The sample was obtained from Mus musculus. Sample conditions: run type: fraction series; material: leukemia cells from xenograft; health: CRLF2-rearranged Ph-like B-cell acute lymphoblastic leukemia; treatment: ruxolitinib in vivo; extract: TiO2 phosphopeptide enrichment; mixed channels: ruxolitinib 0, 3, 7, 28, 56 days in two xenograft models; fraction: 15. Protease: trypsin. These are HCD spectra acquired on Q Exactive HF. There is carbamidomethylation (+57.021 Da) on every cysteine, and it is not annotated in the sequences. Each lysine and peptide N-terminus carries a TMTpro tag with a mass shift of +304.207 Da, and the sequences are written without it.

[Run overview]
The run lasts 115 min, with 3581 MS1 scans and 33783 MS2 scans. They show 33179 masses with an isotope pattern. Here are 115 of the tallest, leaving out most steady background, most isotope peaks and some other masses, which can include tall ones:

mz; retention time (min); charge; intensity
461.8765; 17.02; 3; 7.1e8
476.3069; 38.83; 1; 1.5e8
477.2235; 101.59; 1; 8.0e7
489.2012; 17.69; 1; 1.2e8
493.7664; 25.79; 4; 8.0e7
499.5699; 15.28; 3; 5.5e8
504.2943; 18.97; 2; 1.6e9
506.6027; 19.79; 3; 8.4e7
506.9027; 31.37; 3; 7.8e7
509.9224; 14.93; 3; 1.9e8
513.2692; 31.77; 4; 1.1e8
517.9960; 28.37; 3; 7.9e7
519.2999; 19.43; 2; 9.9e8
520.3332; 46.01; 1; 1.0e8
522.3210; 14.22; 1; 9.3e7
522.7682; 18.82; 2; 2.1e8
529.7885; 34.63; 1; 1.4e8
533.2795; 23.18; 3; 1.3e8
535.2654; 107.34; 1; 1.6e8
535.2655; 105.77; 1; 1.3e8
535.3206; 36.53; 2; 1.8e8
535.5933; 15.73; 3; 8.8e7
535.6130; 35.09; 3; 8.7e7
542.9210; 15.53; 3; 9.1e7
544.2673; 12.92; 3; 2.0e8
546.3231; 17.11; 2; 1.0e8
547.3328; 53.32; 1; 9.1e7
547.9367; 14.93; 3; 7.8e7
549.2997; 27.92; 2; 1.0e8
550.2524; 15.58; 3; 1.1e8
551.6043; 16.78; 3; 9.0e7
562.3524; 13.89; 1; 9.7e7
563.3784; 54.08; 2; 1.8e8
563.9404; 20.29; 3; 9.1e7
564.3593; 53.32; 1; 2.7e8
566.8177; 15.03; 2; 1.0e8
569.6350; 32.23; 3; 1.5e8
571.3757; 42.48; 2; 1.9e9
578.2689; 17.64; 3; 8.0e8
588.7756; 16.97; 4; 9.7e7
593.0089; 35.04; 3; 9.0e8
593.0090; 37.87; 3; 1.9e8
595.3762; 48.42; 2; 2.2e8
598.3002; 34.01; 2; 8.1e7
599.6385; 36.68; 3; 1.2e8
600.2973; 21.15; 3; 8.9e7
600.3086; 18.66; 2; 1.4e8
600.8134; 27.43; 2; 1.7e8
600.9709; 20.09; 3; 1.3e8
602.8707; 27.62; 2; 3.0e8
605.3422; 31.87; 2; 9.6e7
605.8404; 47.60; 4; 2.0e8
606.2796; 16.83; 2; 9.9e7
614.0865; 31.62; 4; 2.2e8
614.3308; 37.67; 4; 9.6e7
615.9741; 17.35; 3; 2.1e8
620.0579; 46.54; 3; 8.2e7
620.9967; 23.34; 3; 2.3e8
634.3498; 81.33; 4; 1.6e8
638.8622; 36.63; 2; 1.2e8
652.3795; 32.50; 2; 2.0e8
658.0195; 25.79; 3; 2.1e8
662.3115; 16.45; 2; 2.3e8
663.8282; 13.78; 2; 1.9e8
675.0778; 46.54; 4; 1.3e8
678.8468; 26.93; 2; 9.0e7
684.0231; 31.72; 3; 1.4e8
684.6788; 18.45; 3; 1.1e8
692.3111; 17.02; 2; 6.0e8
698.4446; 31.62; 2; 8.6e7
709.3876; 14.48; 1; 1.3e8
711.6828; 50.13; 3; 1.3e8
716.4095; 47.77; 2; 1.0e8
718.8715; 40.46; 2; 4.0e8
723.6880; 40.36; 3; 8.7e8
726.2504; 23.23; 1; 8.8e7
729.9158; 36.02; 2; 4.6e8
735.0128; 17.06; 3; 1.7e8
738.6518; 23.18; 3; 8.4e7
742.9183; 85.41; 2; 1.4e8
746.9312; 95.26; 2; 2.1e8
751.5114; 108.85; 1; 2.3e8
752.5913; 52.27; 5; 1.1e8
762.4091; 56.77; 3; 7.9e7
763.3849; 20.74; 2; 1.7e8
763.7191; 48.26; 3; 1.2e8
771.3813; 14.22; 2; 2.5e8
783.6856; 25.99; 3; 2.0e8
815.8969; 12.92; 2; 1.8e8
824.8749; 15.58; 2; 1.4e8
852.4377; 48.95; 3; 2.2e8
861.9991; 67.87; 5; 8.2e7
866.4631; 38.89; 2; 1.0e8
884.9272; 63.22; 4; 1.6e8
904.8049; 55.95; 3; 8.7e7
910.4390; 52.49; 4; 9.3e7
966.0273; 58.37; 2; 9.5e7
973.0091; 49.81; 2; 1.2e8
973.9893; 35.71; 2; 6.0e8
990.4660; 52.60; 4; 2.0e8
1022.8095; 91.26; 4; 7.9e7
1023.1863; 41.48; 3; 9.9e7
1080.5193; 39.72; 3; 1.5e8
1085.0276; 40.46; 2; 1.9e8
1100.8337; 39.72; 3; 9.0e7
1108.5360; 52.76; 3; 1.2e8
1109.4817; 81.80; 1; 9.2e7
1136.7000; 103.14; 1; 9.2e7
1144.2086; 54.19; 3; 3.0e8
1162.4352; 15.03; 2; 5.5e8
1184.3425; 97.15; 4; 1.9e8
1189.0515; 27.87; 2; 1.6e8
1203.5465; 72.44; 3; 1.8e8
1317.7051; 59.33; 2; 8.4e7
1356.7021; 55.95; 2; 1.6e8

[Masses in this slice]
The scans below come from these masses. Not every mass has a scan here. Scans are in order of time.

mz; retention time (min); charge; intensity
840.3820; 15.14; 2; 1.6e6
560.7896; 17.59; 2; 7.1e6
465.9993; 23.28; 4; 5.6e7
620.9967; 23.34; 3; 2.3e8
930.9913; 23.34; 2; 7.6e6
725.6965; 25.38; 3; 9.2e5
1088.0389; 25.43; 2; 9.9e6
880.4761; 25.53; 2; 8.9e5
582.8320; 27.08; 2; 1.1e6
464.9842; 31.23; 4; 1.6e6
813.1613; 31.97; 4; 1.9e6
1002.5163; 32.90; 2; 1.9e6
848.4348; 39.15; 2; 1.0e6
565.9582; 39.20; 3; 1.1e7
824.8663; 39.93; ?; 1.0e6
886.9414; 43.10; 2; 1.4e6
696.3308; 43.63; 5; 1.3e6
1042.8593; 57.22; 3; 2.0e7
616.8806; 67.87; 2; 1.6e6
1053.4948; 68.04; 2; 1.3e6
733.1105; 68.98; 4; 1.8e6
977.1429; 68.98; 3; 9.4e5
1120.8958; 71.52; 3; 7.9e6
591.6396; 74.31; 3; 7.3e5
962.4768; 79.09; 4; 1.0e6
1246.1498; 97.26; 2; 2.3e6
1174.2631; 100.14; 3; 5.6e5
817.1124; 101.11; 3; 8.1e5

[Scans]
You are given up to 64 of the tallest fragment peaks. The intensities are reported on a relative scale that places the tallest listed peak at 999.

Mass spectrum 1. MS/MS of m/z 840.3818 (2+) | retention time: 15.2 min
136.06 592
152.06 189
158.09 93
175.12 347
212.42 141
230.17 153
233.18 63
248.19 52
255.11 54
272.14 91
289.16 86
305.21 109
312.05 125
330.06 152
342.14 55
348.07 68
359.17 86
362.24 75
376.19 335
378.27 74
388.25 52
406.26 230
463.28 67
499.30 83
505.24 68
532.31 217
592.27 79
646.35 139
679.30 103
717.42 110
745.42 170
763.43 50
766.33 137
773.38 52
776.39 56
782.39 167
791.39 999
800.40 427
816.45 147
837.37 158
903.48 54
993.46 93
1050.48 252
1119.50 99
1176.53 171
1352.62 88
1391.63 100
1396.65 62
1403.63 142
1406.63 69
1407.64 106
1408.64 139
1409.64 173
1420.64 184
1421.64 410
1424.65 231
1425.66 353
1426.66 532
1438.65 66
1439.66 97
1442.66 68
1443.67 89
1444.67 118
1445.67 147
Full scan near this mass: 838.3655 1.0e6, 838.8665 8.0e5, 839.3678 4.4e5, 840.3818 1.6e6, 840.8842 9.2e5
First choice: TGS(ph)GGVASSSESNR (firm)
Matched peaks: y1-NH3 at 158.09, y1 at 175.12, y2-NH3 at 272.14, y2 at 289.16, intact tag at 305.21, y3-NH3 at 359.17, y3 at 376.19, a1 at 378.27, b1 at 406.26, b2 at 463.28, y4 at 505.24, b3-H3PO4 at 532.31, y5 at 592.27, b5-H3PO4 at 646.35, y6 at 679.30, b6-H3PO4 at 745.42, y7 at 766.33, parent-H3PO4²⁺ at 791.39, b7-H3PO4 at 816.45, y8 at 837.37, b8-H3PO4 at 903.48, y10 at 993.46, y11 at 1050.48, y12-H3PO4 at 1119.50, y13-H3PO4 at 1176.53

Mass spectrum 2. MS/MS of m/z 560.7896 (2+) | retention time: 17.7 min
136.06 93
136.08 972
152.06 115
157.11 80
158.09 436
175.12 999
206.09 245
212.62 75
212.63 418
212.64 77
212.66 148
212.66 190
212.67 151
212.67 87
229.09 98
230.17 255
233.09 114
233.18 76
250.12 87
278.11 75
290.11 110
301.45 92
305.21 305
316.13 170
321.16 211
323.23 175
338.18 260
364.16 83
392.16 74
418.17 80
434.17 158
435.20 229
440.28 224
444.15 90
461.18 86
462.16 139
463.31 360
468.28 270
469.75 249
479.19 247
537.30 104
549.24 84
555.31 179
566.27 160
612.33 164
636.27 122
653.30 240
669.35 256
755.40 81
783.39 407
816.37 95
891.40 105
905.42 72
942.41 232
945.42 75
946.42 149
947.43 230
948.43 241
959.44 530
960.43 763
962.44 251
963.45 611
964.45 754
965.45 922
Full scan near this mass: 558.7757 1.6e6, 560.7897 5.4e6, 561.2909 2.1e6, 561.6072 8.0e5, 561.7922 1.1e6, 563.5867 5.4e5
First choice: YSGGNYR (firm)
Matched peaks: imm Y at 136.08, y1-H2O at 157.11, y1-NH3 at 158.09, y1 at 175.12, int GGN at 229.09, intact tag at 305.21, int SGGN at 316.13, y2-NH3 at 321.16, y2 at 338.18, int GGNY at 392.16, y3-NH3 at 435.20, a1 at 440.28, b1 at 468.28, b2-H2O at 537.30, y5-NH3 at 549.24, b2 at 555.31, y5 at 566.27, b3 at 612.33, y6-NH3 at 636.27, y6 at 653.30, b4 at 669.35, a5 at 755.40, b5 at 783.39

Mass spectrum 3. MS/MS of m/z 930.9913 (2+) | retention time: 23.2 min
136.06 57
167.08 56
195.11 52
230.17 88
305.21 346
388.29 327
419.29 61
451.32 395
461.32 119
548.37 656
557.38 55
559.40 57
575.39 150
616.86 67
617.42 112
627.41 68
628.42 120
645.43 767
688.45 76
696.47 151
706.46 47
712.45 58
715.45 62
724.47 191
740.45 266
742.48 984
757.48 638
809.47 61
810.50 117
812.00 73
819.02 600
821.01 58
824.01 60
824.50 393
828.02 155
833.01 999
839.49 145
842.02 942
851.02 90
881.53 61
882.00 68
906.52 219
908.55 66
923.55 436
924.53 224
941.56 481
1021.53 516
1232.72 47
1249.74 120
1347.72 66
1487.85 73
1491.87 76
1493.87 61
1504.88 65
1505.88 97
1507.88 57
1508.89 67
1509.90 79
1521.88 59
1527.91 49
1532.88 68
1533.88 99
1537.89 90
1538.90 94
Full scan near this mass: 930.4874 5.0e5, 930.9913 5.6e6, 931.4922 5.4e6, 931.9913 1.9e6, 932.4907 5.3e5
First choice: RRAS(ph)PS(ph)PPPK (firm)
Matched peaks: intact tag at 305.21, y1 at 451.32, b1 at 461.32, y2 at 548.37, b2 at 617.42, y3-H2O at 627.41, y3 at 645.43, b3 at 688.45, y4-H2O at 724.47, y4 at 742.48, b4-H3PO4 at 757.48, parent-H3PO4²⁺ at 882.00, y6-H3PO4 at 908.55, b6-H3PO4 at 1021.53

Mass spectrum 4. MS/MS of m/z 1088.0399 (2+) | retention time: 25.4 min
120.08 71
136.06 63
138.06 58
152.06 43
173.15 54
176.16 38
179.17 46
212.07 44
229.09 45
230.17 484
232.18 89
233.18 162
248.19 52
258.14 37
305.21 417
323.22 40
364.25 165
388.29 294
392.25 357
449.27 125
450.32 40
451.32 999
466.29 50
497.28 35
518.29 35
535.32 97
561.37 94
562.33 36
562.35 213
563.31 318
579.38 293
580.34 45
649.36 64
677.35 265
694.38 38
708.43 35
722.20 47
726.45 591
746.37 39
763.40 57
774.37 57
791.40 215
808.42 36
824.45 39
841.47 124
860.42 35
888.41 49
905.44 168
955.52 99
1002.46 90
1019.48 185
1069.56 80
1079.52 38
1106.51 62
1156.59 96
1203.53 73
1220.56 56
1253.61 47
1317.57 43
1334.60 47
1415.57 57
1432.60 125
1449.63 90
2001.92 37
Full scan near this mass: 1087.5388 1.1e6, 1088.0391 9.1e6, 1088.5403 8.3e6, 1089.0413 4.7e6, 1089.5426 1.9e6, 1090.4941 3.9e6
First choice: SGNNNNNSNNDFQK (firm)
Matched peaks: imm F at 120.08, int NN at 229.09, intact tag at 305.21, a1 at 364.25, b1 at 392.25, b2 at 449.27, y1 at 451.32, a3 at 535.32, y2-H2O at 561.37, y2-NH3 at 562.35, b3 at 563.31, y2 at 579.38, a4 at 649.36, b4 at 677.35, y3-H2O at 708.43, y3 at 726.45, a5 at 763.40, b5-NH3 at 774.37, b5 at 791.40, y4-NH3 at 824.45, y4 at 841.47, b6-NH3 at 888.41, b6 at 905.44, y5 at 955.52, b7-NH3 at 1002.46, b7 at 1019.48, y6 at 1069.56, parent-NH3²⁺ at 1079.52, b8 at 1106.51, y7 at 1156.59, b9-NH3 at 1203.53, b9 at 1220.56, y8-NH3 at 1253.61, b10-NH3 at 1317.57, b10 at 1334.60, b11-NH3 at 1432.60, b11 at 1449.63

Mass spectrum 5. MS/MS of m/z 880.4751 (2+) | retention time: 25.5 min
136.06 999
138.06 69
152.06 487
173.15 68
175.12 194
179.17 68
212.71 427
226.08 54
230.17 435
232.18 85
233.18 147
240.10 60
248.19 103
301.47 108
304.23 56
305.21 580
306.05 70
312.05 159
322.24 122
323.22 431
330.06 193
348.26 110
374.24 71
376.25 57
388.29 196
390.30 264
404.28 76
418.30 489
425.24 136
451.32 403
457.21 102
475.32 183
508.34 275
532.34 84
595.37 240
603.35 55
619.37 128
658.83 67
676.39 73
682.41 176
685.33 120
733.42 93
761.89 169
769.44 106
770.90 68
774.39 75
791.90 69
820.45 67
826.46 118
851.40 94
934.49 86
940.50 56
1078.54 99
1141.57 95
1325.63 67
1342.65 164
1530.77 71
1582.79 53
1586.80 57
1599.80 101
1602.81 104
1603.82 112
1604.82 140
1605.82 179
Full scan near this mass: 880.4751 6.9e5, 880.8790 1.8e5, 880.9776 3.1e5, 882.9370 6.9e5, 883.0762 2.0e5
First choice: LGGSGGSNGSSSGK (firm)
Matched peaks: intact tag at 305.21, a1 at 390.30, b1 at 418.30, y1 at 451.32, b2 at 475.32, y2 at 508.34, b3 at 532.34, y3 at 595.37, b4 at 619.37, b5 at 676.39, y4 at 682.41, b6 at 733.42, y5 at 769.44, b7 at 820.45, y6 at 826.46, b8 at 934.49, y7 at 940.50, b10 at 1078.54, y10 at 1141.57, y13-NH3 at 1325.63, y13 at 1342.65

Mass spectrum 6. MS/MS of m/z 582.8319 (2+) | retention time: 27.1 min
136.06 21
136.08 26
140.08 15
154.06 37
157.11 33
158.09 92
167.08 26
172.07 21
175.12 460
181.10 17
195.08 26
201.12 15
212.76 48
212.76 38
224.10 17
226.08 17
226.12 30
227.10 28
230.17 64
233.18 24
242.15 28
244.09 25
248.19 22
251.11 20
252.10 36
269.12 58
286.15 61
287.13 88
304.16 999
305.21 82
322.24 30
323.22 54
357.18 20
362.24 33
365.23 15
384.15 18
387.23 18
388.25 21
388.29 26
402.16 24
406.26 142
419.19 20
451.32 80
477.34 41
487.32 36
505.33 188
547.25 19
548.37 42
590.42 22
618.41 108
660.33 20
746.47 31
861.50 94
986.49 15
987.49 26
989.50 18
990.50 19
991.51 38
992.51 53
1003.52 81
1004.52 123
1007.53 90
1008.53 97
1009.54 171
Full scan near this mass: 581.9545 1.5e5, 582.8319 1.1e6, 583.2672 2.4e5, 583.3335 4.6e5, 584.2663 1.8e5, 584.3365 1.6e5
First choice: TVLQDER (firm)
Matched peaks: y1-H2O at 157.11, y1-NH3 at 158.09, y1 at 175.12, int LQ at 242.15, int QD at 244.09, y2-H2O at 286.15, y2-NH3 at 287.13, y2 at 304.16, intact tag at 305.21, int LQD at 357.18, y3-NH3 at 402.16, b1 at 406.26, y3 at 419.19, a2 at 477.34, b2-H2O at 487.32, b2 at 505.33, y4 at 547.25, a3 at 590.42, b3 at 618.41, y5 at 660.33, b4 at 746.47, b5 at 861.50

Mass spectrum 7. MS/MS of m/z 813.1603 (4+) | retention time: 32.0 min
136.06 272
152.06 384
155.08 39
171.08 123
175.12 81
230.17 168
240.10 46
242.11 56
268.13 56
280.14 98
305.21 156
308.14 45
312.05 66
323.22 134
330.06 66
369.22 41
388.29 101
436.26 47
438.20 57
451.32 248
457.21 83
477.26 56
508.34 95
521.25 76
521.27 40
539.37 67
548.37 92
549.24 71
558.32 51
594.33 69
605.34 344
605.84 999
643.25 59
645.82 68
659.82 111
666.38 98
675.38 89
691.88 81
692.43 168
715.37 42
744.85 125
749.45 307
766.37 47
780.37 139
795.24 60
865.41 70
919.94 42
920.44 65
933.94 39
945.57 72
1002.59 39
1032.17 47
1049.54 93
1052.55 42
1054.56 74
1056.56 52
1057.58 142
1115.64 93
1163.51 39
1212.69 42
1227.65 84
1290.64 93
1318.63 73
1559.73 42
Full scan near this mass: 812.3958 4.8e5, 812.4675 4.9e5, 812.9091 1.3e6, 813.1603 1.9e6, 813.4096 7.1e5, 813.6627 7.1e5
First choice: GDRGENGS(ph)PGAPGAPGHPGPPGPVGPSGK as its M+1 isotope (good)
Matched peaks: intact tag at 305.21, y1 at 451.32, b2 at 477.26, y2 at 508.34, y4 at 692.43, y5 at 749.45, y7 at 945.57, y8 at 1002.59, b26-H2O²⁺ at 1318.63

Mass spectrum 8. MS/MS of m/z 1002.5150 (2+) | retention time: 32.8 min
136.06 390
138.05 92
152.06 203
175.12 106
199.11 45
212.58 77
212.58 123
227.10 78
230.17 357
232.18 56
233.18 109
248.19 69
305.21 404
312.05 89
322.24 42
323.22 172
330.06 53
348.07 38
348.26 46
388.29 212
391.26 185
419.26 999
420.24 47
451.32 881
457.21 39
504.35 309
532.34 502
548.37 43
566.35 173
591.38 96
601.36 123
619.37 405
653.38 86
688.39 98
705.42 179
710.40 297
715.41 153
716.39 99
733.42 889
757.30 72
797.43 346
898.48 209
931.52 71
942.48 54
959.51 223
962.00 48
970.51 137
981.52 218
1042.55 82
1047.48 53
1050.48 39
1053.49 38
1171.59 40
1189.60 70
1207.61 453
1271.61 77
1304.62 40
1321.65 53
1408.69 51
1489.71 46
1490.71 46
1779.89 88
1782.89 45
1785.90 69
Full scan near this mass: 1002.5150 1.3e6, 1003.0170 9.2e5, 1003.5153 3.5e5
First choice: NLSNPEM(ox)TSGSDK (firm)
Matched peaks: int PE-CO at 199.11, int PE at 227.10, intact tag at 305.21, a1 at 391.26, b1 at 419.26, y1 at 451.32, a2 at 504.35, b2 at 532.34, y2 at 566.35, a3 at 591.38, b3-H2O at 601.36, b3 at 619.37, y3 at 653.38, a4 at 705.42, y4 at 710.40, b4-H2O at 715.41, b4-NH3 at 716.39, b4 at 733.42, y5 at 797.43, y6 at 898.48, a6 at 931.52, b6-NH3 at 942.48, b6 at 959.51, parent-CH4SO²⁺ at 970.51, y7-CH4SO at 981.52, b7-CH4SO at 1042.55, y9-CH4SO at 1207.61, y9 at 1271.61, y10-CH4SO at 1321.65, y11-CH4SO at 1408.69, b12-CH4SO at 1489.71, b12-CH4SO iso1 at 1490.71

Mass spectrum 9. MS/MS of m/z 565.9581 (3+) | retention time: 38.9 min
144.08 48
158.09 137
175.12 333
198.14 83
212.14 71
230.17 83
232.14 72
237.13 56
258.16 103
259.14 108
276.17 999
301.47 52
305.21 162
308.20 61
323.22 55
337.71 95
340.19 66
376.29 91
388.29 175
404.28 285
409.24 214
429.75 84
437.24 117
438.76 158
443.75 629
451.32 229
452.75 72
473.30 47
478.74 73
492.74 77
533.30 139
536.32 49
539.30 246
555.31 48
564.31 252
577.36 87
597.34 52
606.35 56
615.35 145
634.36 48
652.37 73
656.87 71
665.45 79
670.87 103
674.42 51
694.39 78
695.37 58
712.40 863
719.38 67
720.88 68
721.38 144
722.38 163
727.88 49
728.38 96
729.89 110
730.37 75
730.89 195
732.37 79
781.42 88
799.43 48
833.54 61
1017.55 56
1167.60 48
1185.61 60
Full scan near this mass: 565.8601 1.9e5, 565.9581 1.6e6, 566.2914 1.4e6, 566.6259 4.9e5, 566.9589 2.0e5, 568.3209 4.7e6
First choice: VCPRS(ph)PPLETR (firm)
Matched peaks: y1-NH3 at 158.09, y1 at 175.12, y2-H2O at 258.16, y2-NH3 at 259.14, y2 at 276.17, intact tag at 305.21, int PPL at 308.20, int PLE at 340.19, a1 at 376.29, b1 at 404.28, b4²⁺ at 409.24, int PPLE at 437.24, b5-H3PO4²⁺ at 443.75, b5²⁺ at 492.74, parent-H3PO4³⁺ at 533.30, a2 at 536.32, b2 at 564.31, y5 at 615.35, y6-H2O at 694.39, y6-NH3 at 695.37, y6 at 712.40, y7-H3PO4 at 781.42

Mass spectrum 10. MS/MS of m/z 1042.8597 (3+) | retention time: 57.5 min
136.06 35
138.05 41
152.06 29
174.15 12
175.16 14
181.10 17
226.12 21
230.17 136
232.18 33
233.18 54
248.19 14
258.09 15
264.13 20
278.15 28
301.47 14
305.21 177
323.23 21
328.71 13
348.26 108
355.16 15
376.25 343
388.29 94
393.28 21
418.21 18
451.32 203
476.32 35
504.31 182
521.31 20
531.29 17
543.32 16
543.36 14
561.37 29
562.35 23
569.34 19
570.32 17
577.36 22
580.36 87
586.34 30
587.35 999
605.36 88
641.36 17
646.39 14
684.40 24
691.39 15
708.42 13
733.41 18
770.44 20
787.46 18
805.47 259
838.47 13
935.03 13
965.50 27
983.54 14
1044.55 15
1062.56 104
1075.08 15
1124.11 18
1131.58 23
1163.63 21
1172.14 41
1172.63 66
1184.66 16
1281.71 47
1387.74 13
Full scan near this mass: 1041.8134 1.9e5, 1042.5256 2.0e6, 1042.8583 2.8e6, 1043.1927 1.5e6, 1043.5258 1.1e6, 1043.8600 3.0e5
First choice: unassigned

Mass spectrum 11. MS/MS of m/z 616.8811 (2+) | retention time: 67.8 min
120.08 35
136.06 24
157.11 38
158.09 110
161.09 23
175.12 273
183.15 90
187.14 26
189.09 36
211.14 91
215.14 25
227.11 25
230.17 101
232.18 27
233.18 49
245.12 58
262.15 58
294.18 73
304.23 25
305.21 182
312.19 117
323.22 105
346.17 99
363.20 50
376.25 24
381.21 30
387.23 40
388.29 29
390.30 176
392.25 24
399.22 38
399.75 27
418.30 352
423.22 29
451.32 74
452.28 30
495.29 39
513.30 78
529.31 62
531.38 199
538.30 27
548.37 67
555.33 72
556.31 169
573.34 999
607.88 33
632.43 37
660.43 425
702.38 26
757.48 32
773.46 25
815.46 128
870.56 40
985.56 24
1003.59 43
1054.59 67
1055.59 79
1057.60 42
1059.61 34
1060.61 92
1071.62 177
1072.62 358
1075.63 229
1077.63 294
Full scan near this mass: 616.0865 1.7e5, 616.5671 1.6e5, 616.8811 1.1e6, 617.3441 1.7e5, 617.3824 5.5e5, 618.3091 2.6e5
First choice: IIEPLTSR (firm)
Matched peaks: y1-H2O at 157.11, y1-NH3 at 158.09, int TS-CO at 161.09, y1 at 175.12, int PL-CO at 183.15, int LT-CO at 187.14, int TS at 189.09, int PL at 211.14, int LT at 215.14, y2-NH3 at 245.12, y2 at 262.15, int PLT-H2O at 294.18, intact tag at 305.21, int PLT at 312.19, y3-NH3 at 346.17, y3 at 363.20, a1 at 390.30, int PLTS at 399.22, b1 at 418.30, b2 at 531.38, y5-H2O at 555.33, y5-NH3 at 556.31, y5 at 573.34, parent-H2O²⁺ at 607.88, a3 at 632.43, b3 at 660.43, y6 at 702.38, b4 at 757.48, y7 at 815.46, b5 at 870.56

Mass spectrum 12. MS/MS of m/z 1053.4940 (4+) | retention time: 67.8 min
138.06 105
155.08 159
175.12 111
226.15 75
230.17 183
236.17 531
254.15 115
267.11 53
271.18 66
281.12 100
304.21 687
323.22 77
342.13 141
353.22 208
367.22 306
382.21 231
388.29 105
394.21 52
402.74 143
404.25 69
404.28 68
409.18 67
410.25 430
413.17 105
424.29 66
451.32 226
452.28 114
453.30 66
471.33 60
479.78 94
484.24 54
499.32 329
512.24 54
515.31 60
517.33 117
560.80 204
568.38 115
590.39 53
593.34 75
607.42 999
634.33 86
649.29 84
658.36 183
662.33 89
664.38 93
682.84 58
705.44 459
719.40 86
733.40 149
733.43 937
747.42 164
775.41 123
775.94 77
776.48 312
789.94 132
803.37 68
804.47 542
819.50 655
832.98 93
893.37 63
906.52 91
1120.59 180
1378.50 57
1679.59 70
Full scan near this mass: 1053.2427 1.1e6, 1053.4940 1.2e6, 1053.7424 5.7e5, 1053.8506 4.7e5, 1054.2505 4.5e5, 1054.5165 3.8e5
First choice: M(ox)LPHAPGVQMQAIPEDAVHEDSGDEDGEDPDKR as its M+1 isotope (speculative) / M(ox)LPHAPGVQMQ(deam)AIPEDAVHEDSGDEDGEDPDKR (speculative) / M(ox)LPHAPGVQ(deam)MQAIPEDAVHEDSGDEDGEDPDKR (speculative) / MLPHAP(ox)GVQMQAIPEDAVHEDSGDEDGEDPDKR as its M+1 isotope (speculative)
Matched peaks (first sequence): y1 at 175.12, int PGV at 254.15, y2²⁺ at 304.21, int PED at 342.13, int PGVQ at 382.21, y4²⁺ at 410.25, int PEDA at 413.17, int PEDAV at 512.24, y7²⁺ at 560.80, y2-NH3 at 590.39, y2 at 607.42, int PEDAVH at 649.29, y9²⁺ at 682.84, y12-H2O²⁺ at 803.37, y4 at 819.50, y7 at 1120.59

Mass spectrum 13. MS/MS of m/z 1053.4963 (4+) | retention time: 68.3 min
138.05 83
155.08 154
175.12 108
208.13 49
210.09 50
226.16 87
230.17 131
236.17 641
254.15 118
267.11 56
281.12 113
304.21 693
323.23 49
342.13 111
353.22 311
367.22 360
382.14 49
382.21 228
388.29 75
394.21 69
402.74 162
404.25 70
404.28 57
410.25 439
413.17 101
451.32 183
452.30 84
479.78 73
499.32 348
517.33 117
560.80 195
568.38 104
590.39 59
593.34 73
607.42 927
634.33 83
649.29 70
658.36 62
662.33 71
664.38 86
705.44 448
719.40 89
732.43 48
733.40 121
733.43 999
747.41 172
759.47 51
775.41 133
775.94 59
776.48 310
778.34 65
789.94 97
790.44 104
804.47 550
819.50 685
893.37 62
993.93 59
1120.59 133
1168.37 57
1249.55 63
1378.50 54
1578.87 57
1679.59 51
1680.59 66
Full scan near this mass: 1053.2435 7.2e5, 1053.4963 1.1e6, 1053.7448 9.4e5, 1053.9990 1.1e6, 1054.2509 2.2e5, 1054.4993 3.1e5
First choice: M(ox)LPHAPGVQMQ(deam)AIPEDAVHEDSGDEDGEDPDKR (speculative) / M(ox)LPHAPGVQMQAIPEDAVHEDSGDEDGEDPDKR as its M+1 isotope (speculative) / M(ox)LPHAPGVQ(deam)MQAIPEDAVHEDSGDEDGEDPDKR (speculative) / MLPHAP(ox)GVQMQAIPEDAVHEDSGDEDGEDPDKR as its M+1 isotope (speculative)
Matched peaks (first sequence): y1 at 175.12, int PGV at 254.15, y2²⁺ at 304.21, int PED at 342.13, int HED at 382.14, int PGVQ at 382.21, y4²⁺ at 410.25, int PEDA at 413.17, y7²⁺ at 560.80, y2-NH3 at 590.39, y2 at 607.42, int PEDAVH at 649.29, y4 at 819.50, y15-H2O²⁺ at 993.93, y7 at 1120.59, y20-H2O²⁺ at 1249.55

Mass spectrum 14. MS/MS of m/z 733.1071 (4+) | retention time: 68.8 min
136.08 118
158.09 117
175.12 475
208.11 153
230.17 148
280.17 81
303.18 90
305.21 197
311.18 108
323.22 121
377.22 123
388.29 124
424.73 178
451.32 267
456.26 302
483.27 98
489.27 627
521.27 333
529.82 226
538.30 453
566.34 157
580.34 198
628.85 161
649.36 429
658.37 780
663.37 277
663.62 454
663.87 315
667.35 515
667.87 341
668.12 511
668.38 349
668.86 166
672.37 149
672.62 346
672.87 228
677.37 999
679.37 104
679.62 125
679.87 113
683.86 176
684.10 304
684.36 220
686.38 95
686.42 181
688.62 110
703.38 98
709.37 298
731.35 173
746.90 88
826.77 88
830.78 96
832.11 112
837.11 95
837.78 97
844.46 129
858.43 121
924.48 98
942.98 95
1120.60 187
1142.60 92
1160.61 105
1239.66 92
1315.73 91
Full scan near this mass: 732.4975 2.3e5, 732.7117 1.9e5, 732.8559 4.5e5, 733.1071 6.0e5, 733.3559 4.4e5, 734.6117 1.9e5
First choice: LRELAGNTSS(ph)PPLS(ph)PGRPSPM(ox)QR as its M+1 isotope (tentative) / LRELAGNTSS(ph)PPLS(ph)PGRPSP(ox)MQR as its M+1 isotope (speculative) / LRELAGNTSS(ph)PPLS(ph)PGRP(ox)SPMQR as its M+1 isotope (speculative) / LRELAGNTS(ph)SPPLS(ph)PGRPSPM(ox)QR as its M+1 isotope (speculative)
Matched peaks (first sequence): y1-NH3 at 158.09, y1 at 175.12, y2 at 303.18, intact tag at 305.21, int PGR at 311.18, y4-CH4SO at 483.27, y9-CH4SO²⁺ at 489.27, y9²⁺ at 521.27, b7²⁺ at 529.82, b8²⁺ at 580.34, b10-H3PO4²⁺ at 658.37, y6-CH4SO at 667.35, b3-NH3 at 686.42, y13-H3PO4²⁺ at 709.37, y6 at 731.35, b19-H3PO4²⁺ at 1142.60, b10-H3PO4 at 1315.73

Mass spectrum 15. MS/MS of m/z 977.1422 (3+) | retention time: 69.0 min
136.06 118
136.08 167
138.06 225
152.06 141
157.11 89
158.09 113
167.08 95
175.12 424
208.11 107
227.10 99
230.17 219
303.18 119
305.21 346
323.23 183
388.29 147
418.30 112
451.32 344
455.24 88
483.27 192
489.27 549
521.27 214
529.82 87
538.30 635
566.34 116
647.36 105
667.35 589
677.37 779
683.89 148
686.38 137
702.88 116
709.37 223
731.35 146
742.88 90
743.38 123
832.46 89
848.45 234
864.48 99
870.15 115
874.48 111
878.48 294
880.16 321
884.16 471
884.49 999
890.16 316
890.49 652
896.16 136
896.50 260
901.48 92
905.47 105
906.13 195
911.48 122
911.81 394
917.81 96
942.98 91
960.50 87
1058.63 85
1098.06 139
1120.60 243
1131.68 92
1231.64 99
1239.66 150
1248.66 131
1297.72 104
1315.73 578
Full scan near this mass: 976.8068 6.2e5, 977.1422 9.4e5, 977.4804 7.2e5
First choice: LRELAGNTSS(ph)PPLS(ph)PGRPSPM(ox)QR as its M+1 isotope (fair) / LRELAGNT(ph)SSPPLS(ph)PGRPSPM(ox)QR as its M+1 isotope (speculative)
Matched peaks (first sequence): y1-H2O at 157.11, y1-NH3 at 158.09, y1 at 175.12, y2 at 303.18, intact tag at 305.21, b1 at 418.30, y4-CH4SO at 483.27, y9-CH4SO²⁺ at 489.27, y9²⁺ at 521.27, b7²⁺ at 529.82, y6-CH4SO at 667.35, y13-H3PO4²⁺ at 709.37, y6 at 731.35, b7 at 1058.63, b10-H3PO4 at 1315.73

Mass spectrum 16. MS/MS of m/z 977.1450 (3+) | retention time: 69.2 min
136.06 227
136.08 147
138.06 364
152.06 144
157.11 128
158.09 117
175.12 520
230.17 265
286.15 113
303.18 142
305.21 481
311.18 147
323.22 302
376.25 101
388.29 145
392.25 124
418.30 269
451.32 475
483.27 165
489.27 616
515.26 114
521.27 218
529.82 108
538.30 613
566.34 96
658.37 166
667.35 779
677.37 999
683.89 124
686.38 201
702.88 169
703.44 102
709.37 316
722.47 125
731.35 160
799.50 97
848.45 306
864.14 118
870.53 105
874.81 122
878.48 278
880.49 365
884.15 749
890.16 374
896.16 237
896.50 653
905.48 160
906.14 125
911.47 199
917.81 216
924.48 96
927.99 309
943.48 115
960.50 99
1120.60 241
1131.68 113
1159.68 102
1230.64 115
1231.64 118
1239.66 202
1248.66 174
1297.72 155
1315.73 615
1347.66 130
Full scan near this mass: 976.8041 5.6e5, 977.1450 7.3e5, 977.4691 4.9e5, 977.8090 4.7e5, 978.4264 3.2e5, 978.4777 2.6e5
First choice: LRELAGNTSS(ph)PPLS(ph)PGRPSPM(ox)QR as its M+1 isotope (speculative) / LRELAGNTSS(ph)PPLS(ph)PGRPSP(ox)MQR as its M+1 isotope (speculative) / LRELAGNTSS(ph)PPLS(ph)PGRP(ox)SPMQR as its M+1 isotope (speculative) / LRELAGNTSS(ph)PPLS(ph)P(ox)GRPSPMQR as its M+1 isotope (speculative)
Matched peaks (first sequence): y1-H2O at 157.11, y1-NH3 at 158.09, y1 at 175.12, y2-NH3 at 286.15, y2 at 303.18, intact tag at 305.21, b1 at 418.30, y4-CH4SO at 483.27, y9-CH4SO²⁺ at 489.27, y9²⁺ at 521.27, b7²⁺ at 529.82, b10-H3PO4²⁺ at 658.37, y6-CH4SO at 667.35, b3 at 703.44, y13-H3PO4²⁺ at 709.37, y6 at 731.35, b4-NH3 at 799.50, b5-NH3 at 870.53, a8 at 1131.68, b8 at 1159.68, b10-H3PO4 at 1315.73

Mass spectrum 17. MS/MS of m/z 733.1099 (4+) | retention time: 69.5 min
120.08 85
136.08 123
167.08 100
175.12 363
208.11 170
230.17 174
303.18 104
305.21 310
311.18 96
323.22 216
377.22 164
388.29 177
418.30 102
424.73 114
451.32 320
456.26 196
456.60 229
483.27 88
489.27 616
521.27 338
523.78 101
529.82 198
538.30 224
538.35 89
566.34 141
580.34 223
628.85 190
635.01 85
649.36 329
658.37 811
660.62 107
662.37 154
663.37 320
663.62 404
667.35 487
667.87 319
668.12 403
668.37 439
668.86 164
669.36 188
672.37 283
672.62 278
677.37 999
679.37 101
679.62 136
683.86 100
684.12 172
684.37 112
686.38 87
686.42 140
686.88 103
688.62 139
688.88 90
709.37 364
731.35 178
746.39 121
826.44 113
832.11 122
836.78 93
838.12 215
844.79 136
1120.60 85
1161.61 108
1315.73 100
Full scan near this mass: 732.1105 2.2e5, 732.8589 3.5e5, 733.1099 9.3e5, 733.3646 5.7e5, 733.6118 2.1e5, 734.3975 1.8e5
First choice: LRELAGNTSS(ph)PPLS(ph)PGRPSPM(ox)QR as its M+1 isotope (fair) / LRELAGNTS(ph)SPPLS(ph)PGRPSPM(ox)QR as its M+1 isotope (speculative)
Matched peaks (first sequence): y1 at 175.12, y2 at 303.18, intact tag at 305.21, int PGR at 311.18, b1 at 418.30, y4-CH4SO at 483.27, y9-CH4SO²⁺ at 489.27, y9²⁺ at 521.27, b7²⁺ at 529.82, b8²⁺ at 580.34, b10-H3PO4²⁺ at 658.37, y6-CH4SO at 667.35, b3-NH3 at 686.42, y13-H3PO4²⁺ at 709.37, y6 at 731.35, b10-H3PO4 at 1315.73

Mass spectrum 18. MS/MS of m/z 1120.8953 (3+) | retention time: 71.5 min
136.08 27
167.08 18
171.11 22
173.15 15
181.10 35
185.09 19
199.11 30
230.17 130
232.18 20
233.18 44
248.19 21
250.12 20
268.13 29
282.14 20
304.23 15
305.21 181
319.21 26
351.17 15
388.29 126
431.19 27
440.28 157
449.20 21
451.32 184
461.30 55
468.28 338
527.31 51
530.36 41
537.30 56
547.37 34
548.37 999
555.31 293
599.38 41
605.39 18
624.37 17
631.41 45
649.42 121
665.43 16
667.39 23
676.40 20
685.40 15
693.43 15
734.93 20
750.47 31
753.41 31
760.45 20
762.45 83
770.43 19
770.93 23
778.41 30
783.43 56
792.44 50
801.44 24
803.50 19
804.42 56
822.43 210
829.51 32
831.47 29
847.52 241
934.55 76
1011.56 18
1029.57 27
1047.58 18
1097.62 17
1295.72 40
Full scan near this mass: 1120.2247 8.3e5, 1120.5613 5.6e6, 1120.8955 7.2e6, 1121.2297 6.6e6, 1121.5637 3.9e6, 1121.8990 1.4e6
First choice: YSPTS(ph)PKYSPTS(ph)PTYSPTTPK as its M+1 isotope (tentative) / YSPTSPKYS(ph)PTS(ph)PTYSPTTPK as its M+1 isotope (speculative)
Matched peaks (first sequence): imm Y at 136.08, int SP-H2O at 167.08, int PT-CO at 171.11, int PT-H2O at 181.10, int SP at 185.09, int PT at 199.11, intact tag at 305.21, a1 at 440.28, int YSPT at 449.20, y1 at 451.32, b1 at 468.28, a2 at 527.31, y2-H2O at 530.36, b2-H2O at 537.30, y2 at 548.37, b2 at 555.31, a3 at 624.37, y3-H2O at 631.41, y3 at 649.42, b7-H3PO4²⁺ at 676.40, int PKY at 693.43, y4 at 750.47, b4 at 753.41, b9-H3PO4²⁺ at 801.44, b5-H3PO4 at 822.43, y5-H2O at 829.51, y5 at 847.52, y6 at 934.55, y7 at 1097.62, y9 at 1295.72

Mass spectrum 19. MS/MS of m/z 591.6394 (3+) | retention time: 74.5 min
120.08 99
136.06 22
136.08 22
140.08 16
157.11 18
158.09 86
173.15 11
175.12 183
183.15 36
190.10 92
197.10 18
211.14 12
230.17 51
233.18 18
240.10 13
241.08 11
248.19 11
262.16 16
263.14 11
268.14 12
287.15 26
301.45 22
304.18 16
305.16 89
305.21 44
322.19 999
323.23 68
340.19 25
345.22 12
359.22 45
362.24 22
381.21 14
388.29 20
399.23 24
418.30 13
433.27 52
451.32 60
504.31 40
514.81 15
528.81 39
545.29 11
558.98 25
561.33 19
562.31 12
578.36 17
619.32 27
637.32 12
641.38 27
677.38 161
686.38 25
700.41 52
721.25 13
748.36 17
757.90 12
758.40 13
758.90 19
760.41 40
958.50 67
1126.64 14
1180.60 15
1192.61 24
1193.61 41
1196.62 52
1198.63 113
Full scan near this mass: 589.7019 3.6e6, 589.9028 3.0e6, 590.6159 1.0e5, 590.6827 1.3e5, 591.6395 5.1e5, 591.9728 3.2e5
First choice: GAAGRPLELS(ph)DFR (firm)
Matched peaks: imm F at 120.08, y1-H2O at 157.11, y1-NH3 at 158.09, y1 at 175.12, int PL-CO at 183.15, int PL at 211.14, y2-H2O at 304.18, y2-NH3 at 305.16, intact tag at 305.21, y2 at 322.19, int PLE at 340.19, b5²⁺ at 359.22, b1 at 362.24, b6-NH3²⁺ at 399.23, b2 at 433.27, b3 at 504.31, b8²⁺ at 528.81, parent-H3PO4³⁺ at 558.98, b4 at 561.33, y5-H3PO4 at 619.32, b11-H3PO4²⁺ at 677.38, b5-NH3 at 700.41, y6-H3PO4 at 748.36, y8-H3PO4 at 958.50

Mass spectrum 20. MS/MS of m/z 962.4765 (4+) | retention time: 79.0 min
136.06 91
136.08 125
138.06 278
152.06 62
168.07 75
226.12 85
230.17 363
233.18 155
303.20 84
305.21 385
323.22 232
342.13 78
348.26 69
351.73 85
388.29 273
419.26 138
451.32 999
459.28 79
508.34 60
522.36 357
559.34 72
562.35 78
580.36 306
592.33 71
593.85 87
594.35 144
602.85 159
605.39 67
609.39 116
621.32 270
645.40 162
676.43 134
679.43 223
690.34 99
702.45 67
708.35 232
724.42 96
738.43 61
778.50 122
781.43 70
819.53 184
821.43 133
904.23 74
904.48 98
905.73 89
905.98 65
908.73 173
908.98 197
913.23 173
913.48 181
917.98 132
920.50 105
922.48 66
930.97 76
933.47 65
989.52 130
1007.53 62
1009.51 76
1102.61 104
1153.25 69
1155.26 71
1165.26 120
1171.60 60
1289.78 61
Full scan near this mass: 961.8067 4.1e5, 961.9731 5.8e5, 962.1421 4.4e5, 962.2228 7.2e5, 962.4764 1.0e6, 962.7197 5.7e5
First choice: not identified

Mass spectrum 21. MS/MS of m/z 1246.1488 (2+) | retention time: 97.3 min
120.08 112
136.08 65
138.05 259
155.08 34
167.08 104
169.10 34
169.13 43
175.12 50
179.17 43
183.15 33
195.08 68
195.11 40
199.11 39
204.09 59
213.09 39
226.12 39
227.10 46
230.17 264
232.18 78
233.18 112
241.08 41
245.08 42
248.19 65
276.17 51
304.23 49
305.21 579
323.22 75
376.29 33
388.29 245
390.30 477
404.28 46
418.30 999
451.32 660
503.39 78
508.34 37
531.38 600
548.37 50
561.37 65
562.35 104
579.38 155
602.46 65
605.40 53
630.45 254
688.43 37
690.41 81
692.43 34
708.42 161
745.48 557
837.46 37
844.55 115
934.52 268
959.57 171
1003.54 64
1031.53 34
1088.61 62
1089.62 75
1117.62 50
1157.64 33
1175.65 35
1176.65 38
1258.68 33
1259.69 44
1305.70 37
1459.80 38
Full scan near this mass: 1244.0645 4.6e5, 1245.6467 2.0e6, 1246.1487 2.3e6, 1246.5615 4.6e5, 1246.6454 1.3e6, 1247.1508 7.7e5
First choice: LLVDVDESTLS(ph)PEEQK as its M+1 isotope (good)
Matched peaks: int PE-CO at 199.11, int PE at 227.10, int DE at 245.08, intact tag at 305.21, a1 at 390.30, b1 at 418.30, y1 at 451.32, a2 at 503.39, b2 at 531.38, y2-H2O at 561.37, y2-NH3 at 562.35, y2 at 579.38, a3 at 602.46, b3 at 630.45, y3-H2O at 690.41, y3 at 708.42, b4 at 745.48, y4 at 837.46, b5 at 844.55, y5 at 934.52, b6 at 959.57, y6-H3PO4 at 1003.54, b7 at 1088.61, b7 iso1 at 1089.62, b8-H2O at 1157.64, b8 at 1175.65, b8 iso1 at 1176.65, b9-H2O at 1258.68, b9-H2O iso1 at 1259.69

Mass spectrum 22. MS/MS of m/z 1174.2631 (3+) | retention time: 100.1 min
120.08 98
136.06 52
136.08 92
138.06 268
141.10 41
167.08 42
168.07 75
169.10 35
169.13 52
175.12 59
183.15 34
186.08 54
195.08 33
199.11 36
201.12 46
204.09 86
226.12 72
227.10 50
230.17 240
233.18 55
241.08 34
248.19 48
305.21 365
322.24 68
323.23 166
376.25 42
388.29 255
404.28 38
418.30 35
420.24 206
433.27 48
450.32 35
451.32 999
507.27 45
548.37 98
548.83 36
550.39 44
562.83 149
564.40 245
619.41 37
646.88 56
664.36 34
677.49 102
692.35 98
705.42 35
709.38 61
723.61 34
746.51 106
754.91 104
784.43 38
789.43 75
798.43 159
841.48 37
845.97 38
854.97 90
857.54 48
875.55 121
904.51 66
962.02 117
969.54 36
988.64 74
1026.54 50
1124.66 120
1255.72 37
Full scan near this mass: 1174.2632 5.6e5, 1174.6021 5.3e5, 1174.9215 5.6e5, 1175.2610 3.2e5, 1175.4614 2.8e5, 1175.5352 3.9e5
First choice: DSGQKPASESLVDETS(ph)DIES(ph)LLK (fair) / DSGQKPASESLVDET(ph)SDIES(ph)LLK (speculative)
Matched peaks (first sequence): int PA-CO at 141.10, int PA at 169.10, int SL at 201.12, intact tag at 305.21, b1 at 420.24, y1 at 451.32, b2 at 507.27, b5²⁺ at 562.83, y2 at 564.40, b7²⁺ at 646.88, a4 at 664.36, y3 at 677.49, b4 at 692.35, int SGQK at 705.42, y4-H3PO4 at 746.51, b9²⁺ at 754.91, b10-H2O²⁺ at 789.43, b10²⁺ at 798.43, b11-H2O²⁺ at 845.97, b11²⁺ at 854.97, y5-H3PO4 at 875.55, b12²⁺ at 904.51, b13²⁺ at 962.02, y6-H3PO4 at 988.64, b14²⁺ at 1026.54, b5 at 1124.66

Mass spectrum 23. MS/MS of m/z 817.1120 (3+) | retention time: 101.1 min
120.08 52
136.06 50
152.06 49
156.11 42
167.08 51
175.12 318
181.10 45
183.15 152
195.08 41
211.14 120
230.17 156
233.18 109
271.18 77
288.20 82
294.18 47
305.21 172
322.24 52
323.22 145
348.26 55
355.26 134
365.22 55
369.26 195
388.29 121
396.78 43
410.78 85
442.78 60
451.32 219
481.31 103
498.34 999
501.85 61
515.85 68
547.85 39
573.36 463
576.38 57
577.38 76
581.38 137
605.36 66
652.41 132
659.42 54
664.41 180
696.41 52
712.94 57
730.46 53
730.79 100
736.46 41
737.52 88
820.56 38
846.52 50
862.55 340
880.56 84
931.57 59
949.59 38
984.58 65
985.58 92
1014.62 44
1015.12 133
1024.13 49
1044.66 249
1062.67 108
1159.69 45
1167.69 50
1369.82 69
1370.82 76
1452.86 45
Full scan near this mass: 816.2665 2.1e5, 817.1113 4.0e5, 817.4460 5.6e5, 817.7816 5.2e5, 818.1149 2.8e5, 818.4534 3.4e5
First choice: KM(ox)PLDLS(ph)PLAT(ph)PIIR (firm)
Matched peaks: y1 at 175.12, y2-NH3 at 271.18, y2 at 288.20, intact tag at 305.21, b1²⁺ at 369.26, b2²⁺ at 442.78, y4-NH3 at 481.31, y4 at 498.34, b4²⁺ at 547.85, y5-H3PO4 at 581.38, b5²⁺ at 605.36, y6-H3PO4 at 652.41, b7-H3PO4²⁺ at 696.41, b1 at 737.52, b2-CH4SO at 820.56, y8-H3PO4 at 862.55

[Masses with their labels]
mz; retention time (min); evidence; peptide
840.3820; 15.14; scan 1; TGS(ph)GGVASSSESNR
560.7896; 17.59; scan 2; YSGGNYR
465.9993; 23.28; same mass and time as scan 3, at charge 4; RRAS(ph)PS(ph)PPPK
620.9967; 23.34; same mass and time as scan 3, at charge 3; RRAS(ph)PS(ph)PPPK
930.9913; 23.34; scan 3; RRAS(ph)PS(ph)PPPK
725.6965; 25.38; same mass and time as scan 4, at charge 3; SGNNNNNSNNDFQK
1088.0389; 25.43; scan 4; SGNNNNNSNNDFQK
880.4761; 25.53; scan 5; LGGSGGSNGSSSGK
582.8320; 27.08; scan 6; TVLQDER
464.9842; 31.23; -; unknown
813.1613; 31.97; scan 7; GDRGENGS(ph)PGAPGAPGHPGPPGPVGPSGK as its M+1 isotope
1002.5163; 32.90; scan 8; NLSNPEM(ox)TSGSDK
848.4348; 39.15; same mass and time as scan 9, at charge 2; VCPRS(ph)PPLETR
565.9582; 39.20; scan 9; VCPRS(ph)PPLETR
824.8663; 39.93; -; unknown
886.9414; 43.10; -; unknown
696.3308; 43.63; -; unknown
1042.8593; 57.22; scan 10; unknown
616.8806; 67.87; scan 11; IIEPLTSR
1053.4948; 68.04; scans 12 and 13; M(ox)LPHAPGVQMQAIPEDAVHEDSGDEDGEDPDKR as its M+1 isotope (only a guess)
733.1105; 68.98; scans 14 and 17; LRELAGNTSS(ph)PPLS(ph)PGRPSPM(ox)QR as its M+1 isotope (site uncertain)
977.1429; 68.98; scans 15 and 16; LRELAGNTSS(ph)PPLS(ph)PGRPSPM(ox)QR as its M+1 isotope (uncertain)
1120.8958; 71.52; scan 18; YSPTS(ph)PKYSPTS(ph)PTYSPTTPK as its M+1 isotope (site uncertain)
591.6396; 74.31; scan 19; GAAGRPLELS(ph)DFR
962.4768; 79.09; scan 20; unknown
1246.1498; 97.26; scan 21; LLVDVDESTLS(ph)PEEQK as its M+1 isotope
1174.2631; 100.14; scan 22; DSGQKPASESLVDETS(ph)DIES(ph)LLK (site uncertain)
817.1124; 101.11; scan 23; KM(ox)PLDLS(ph)PLAT(ph)PIIR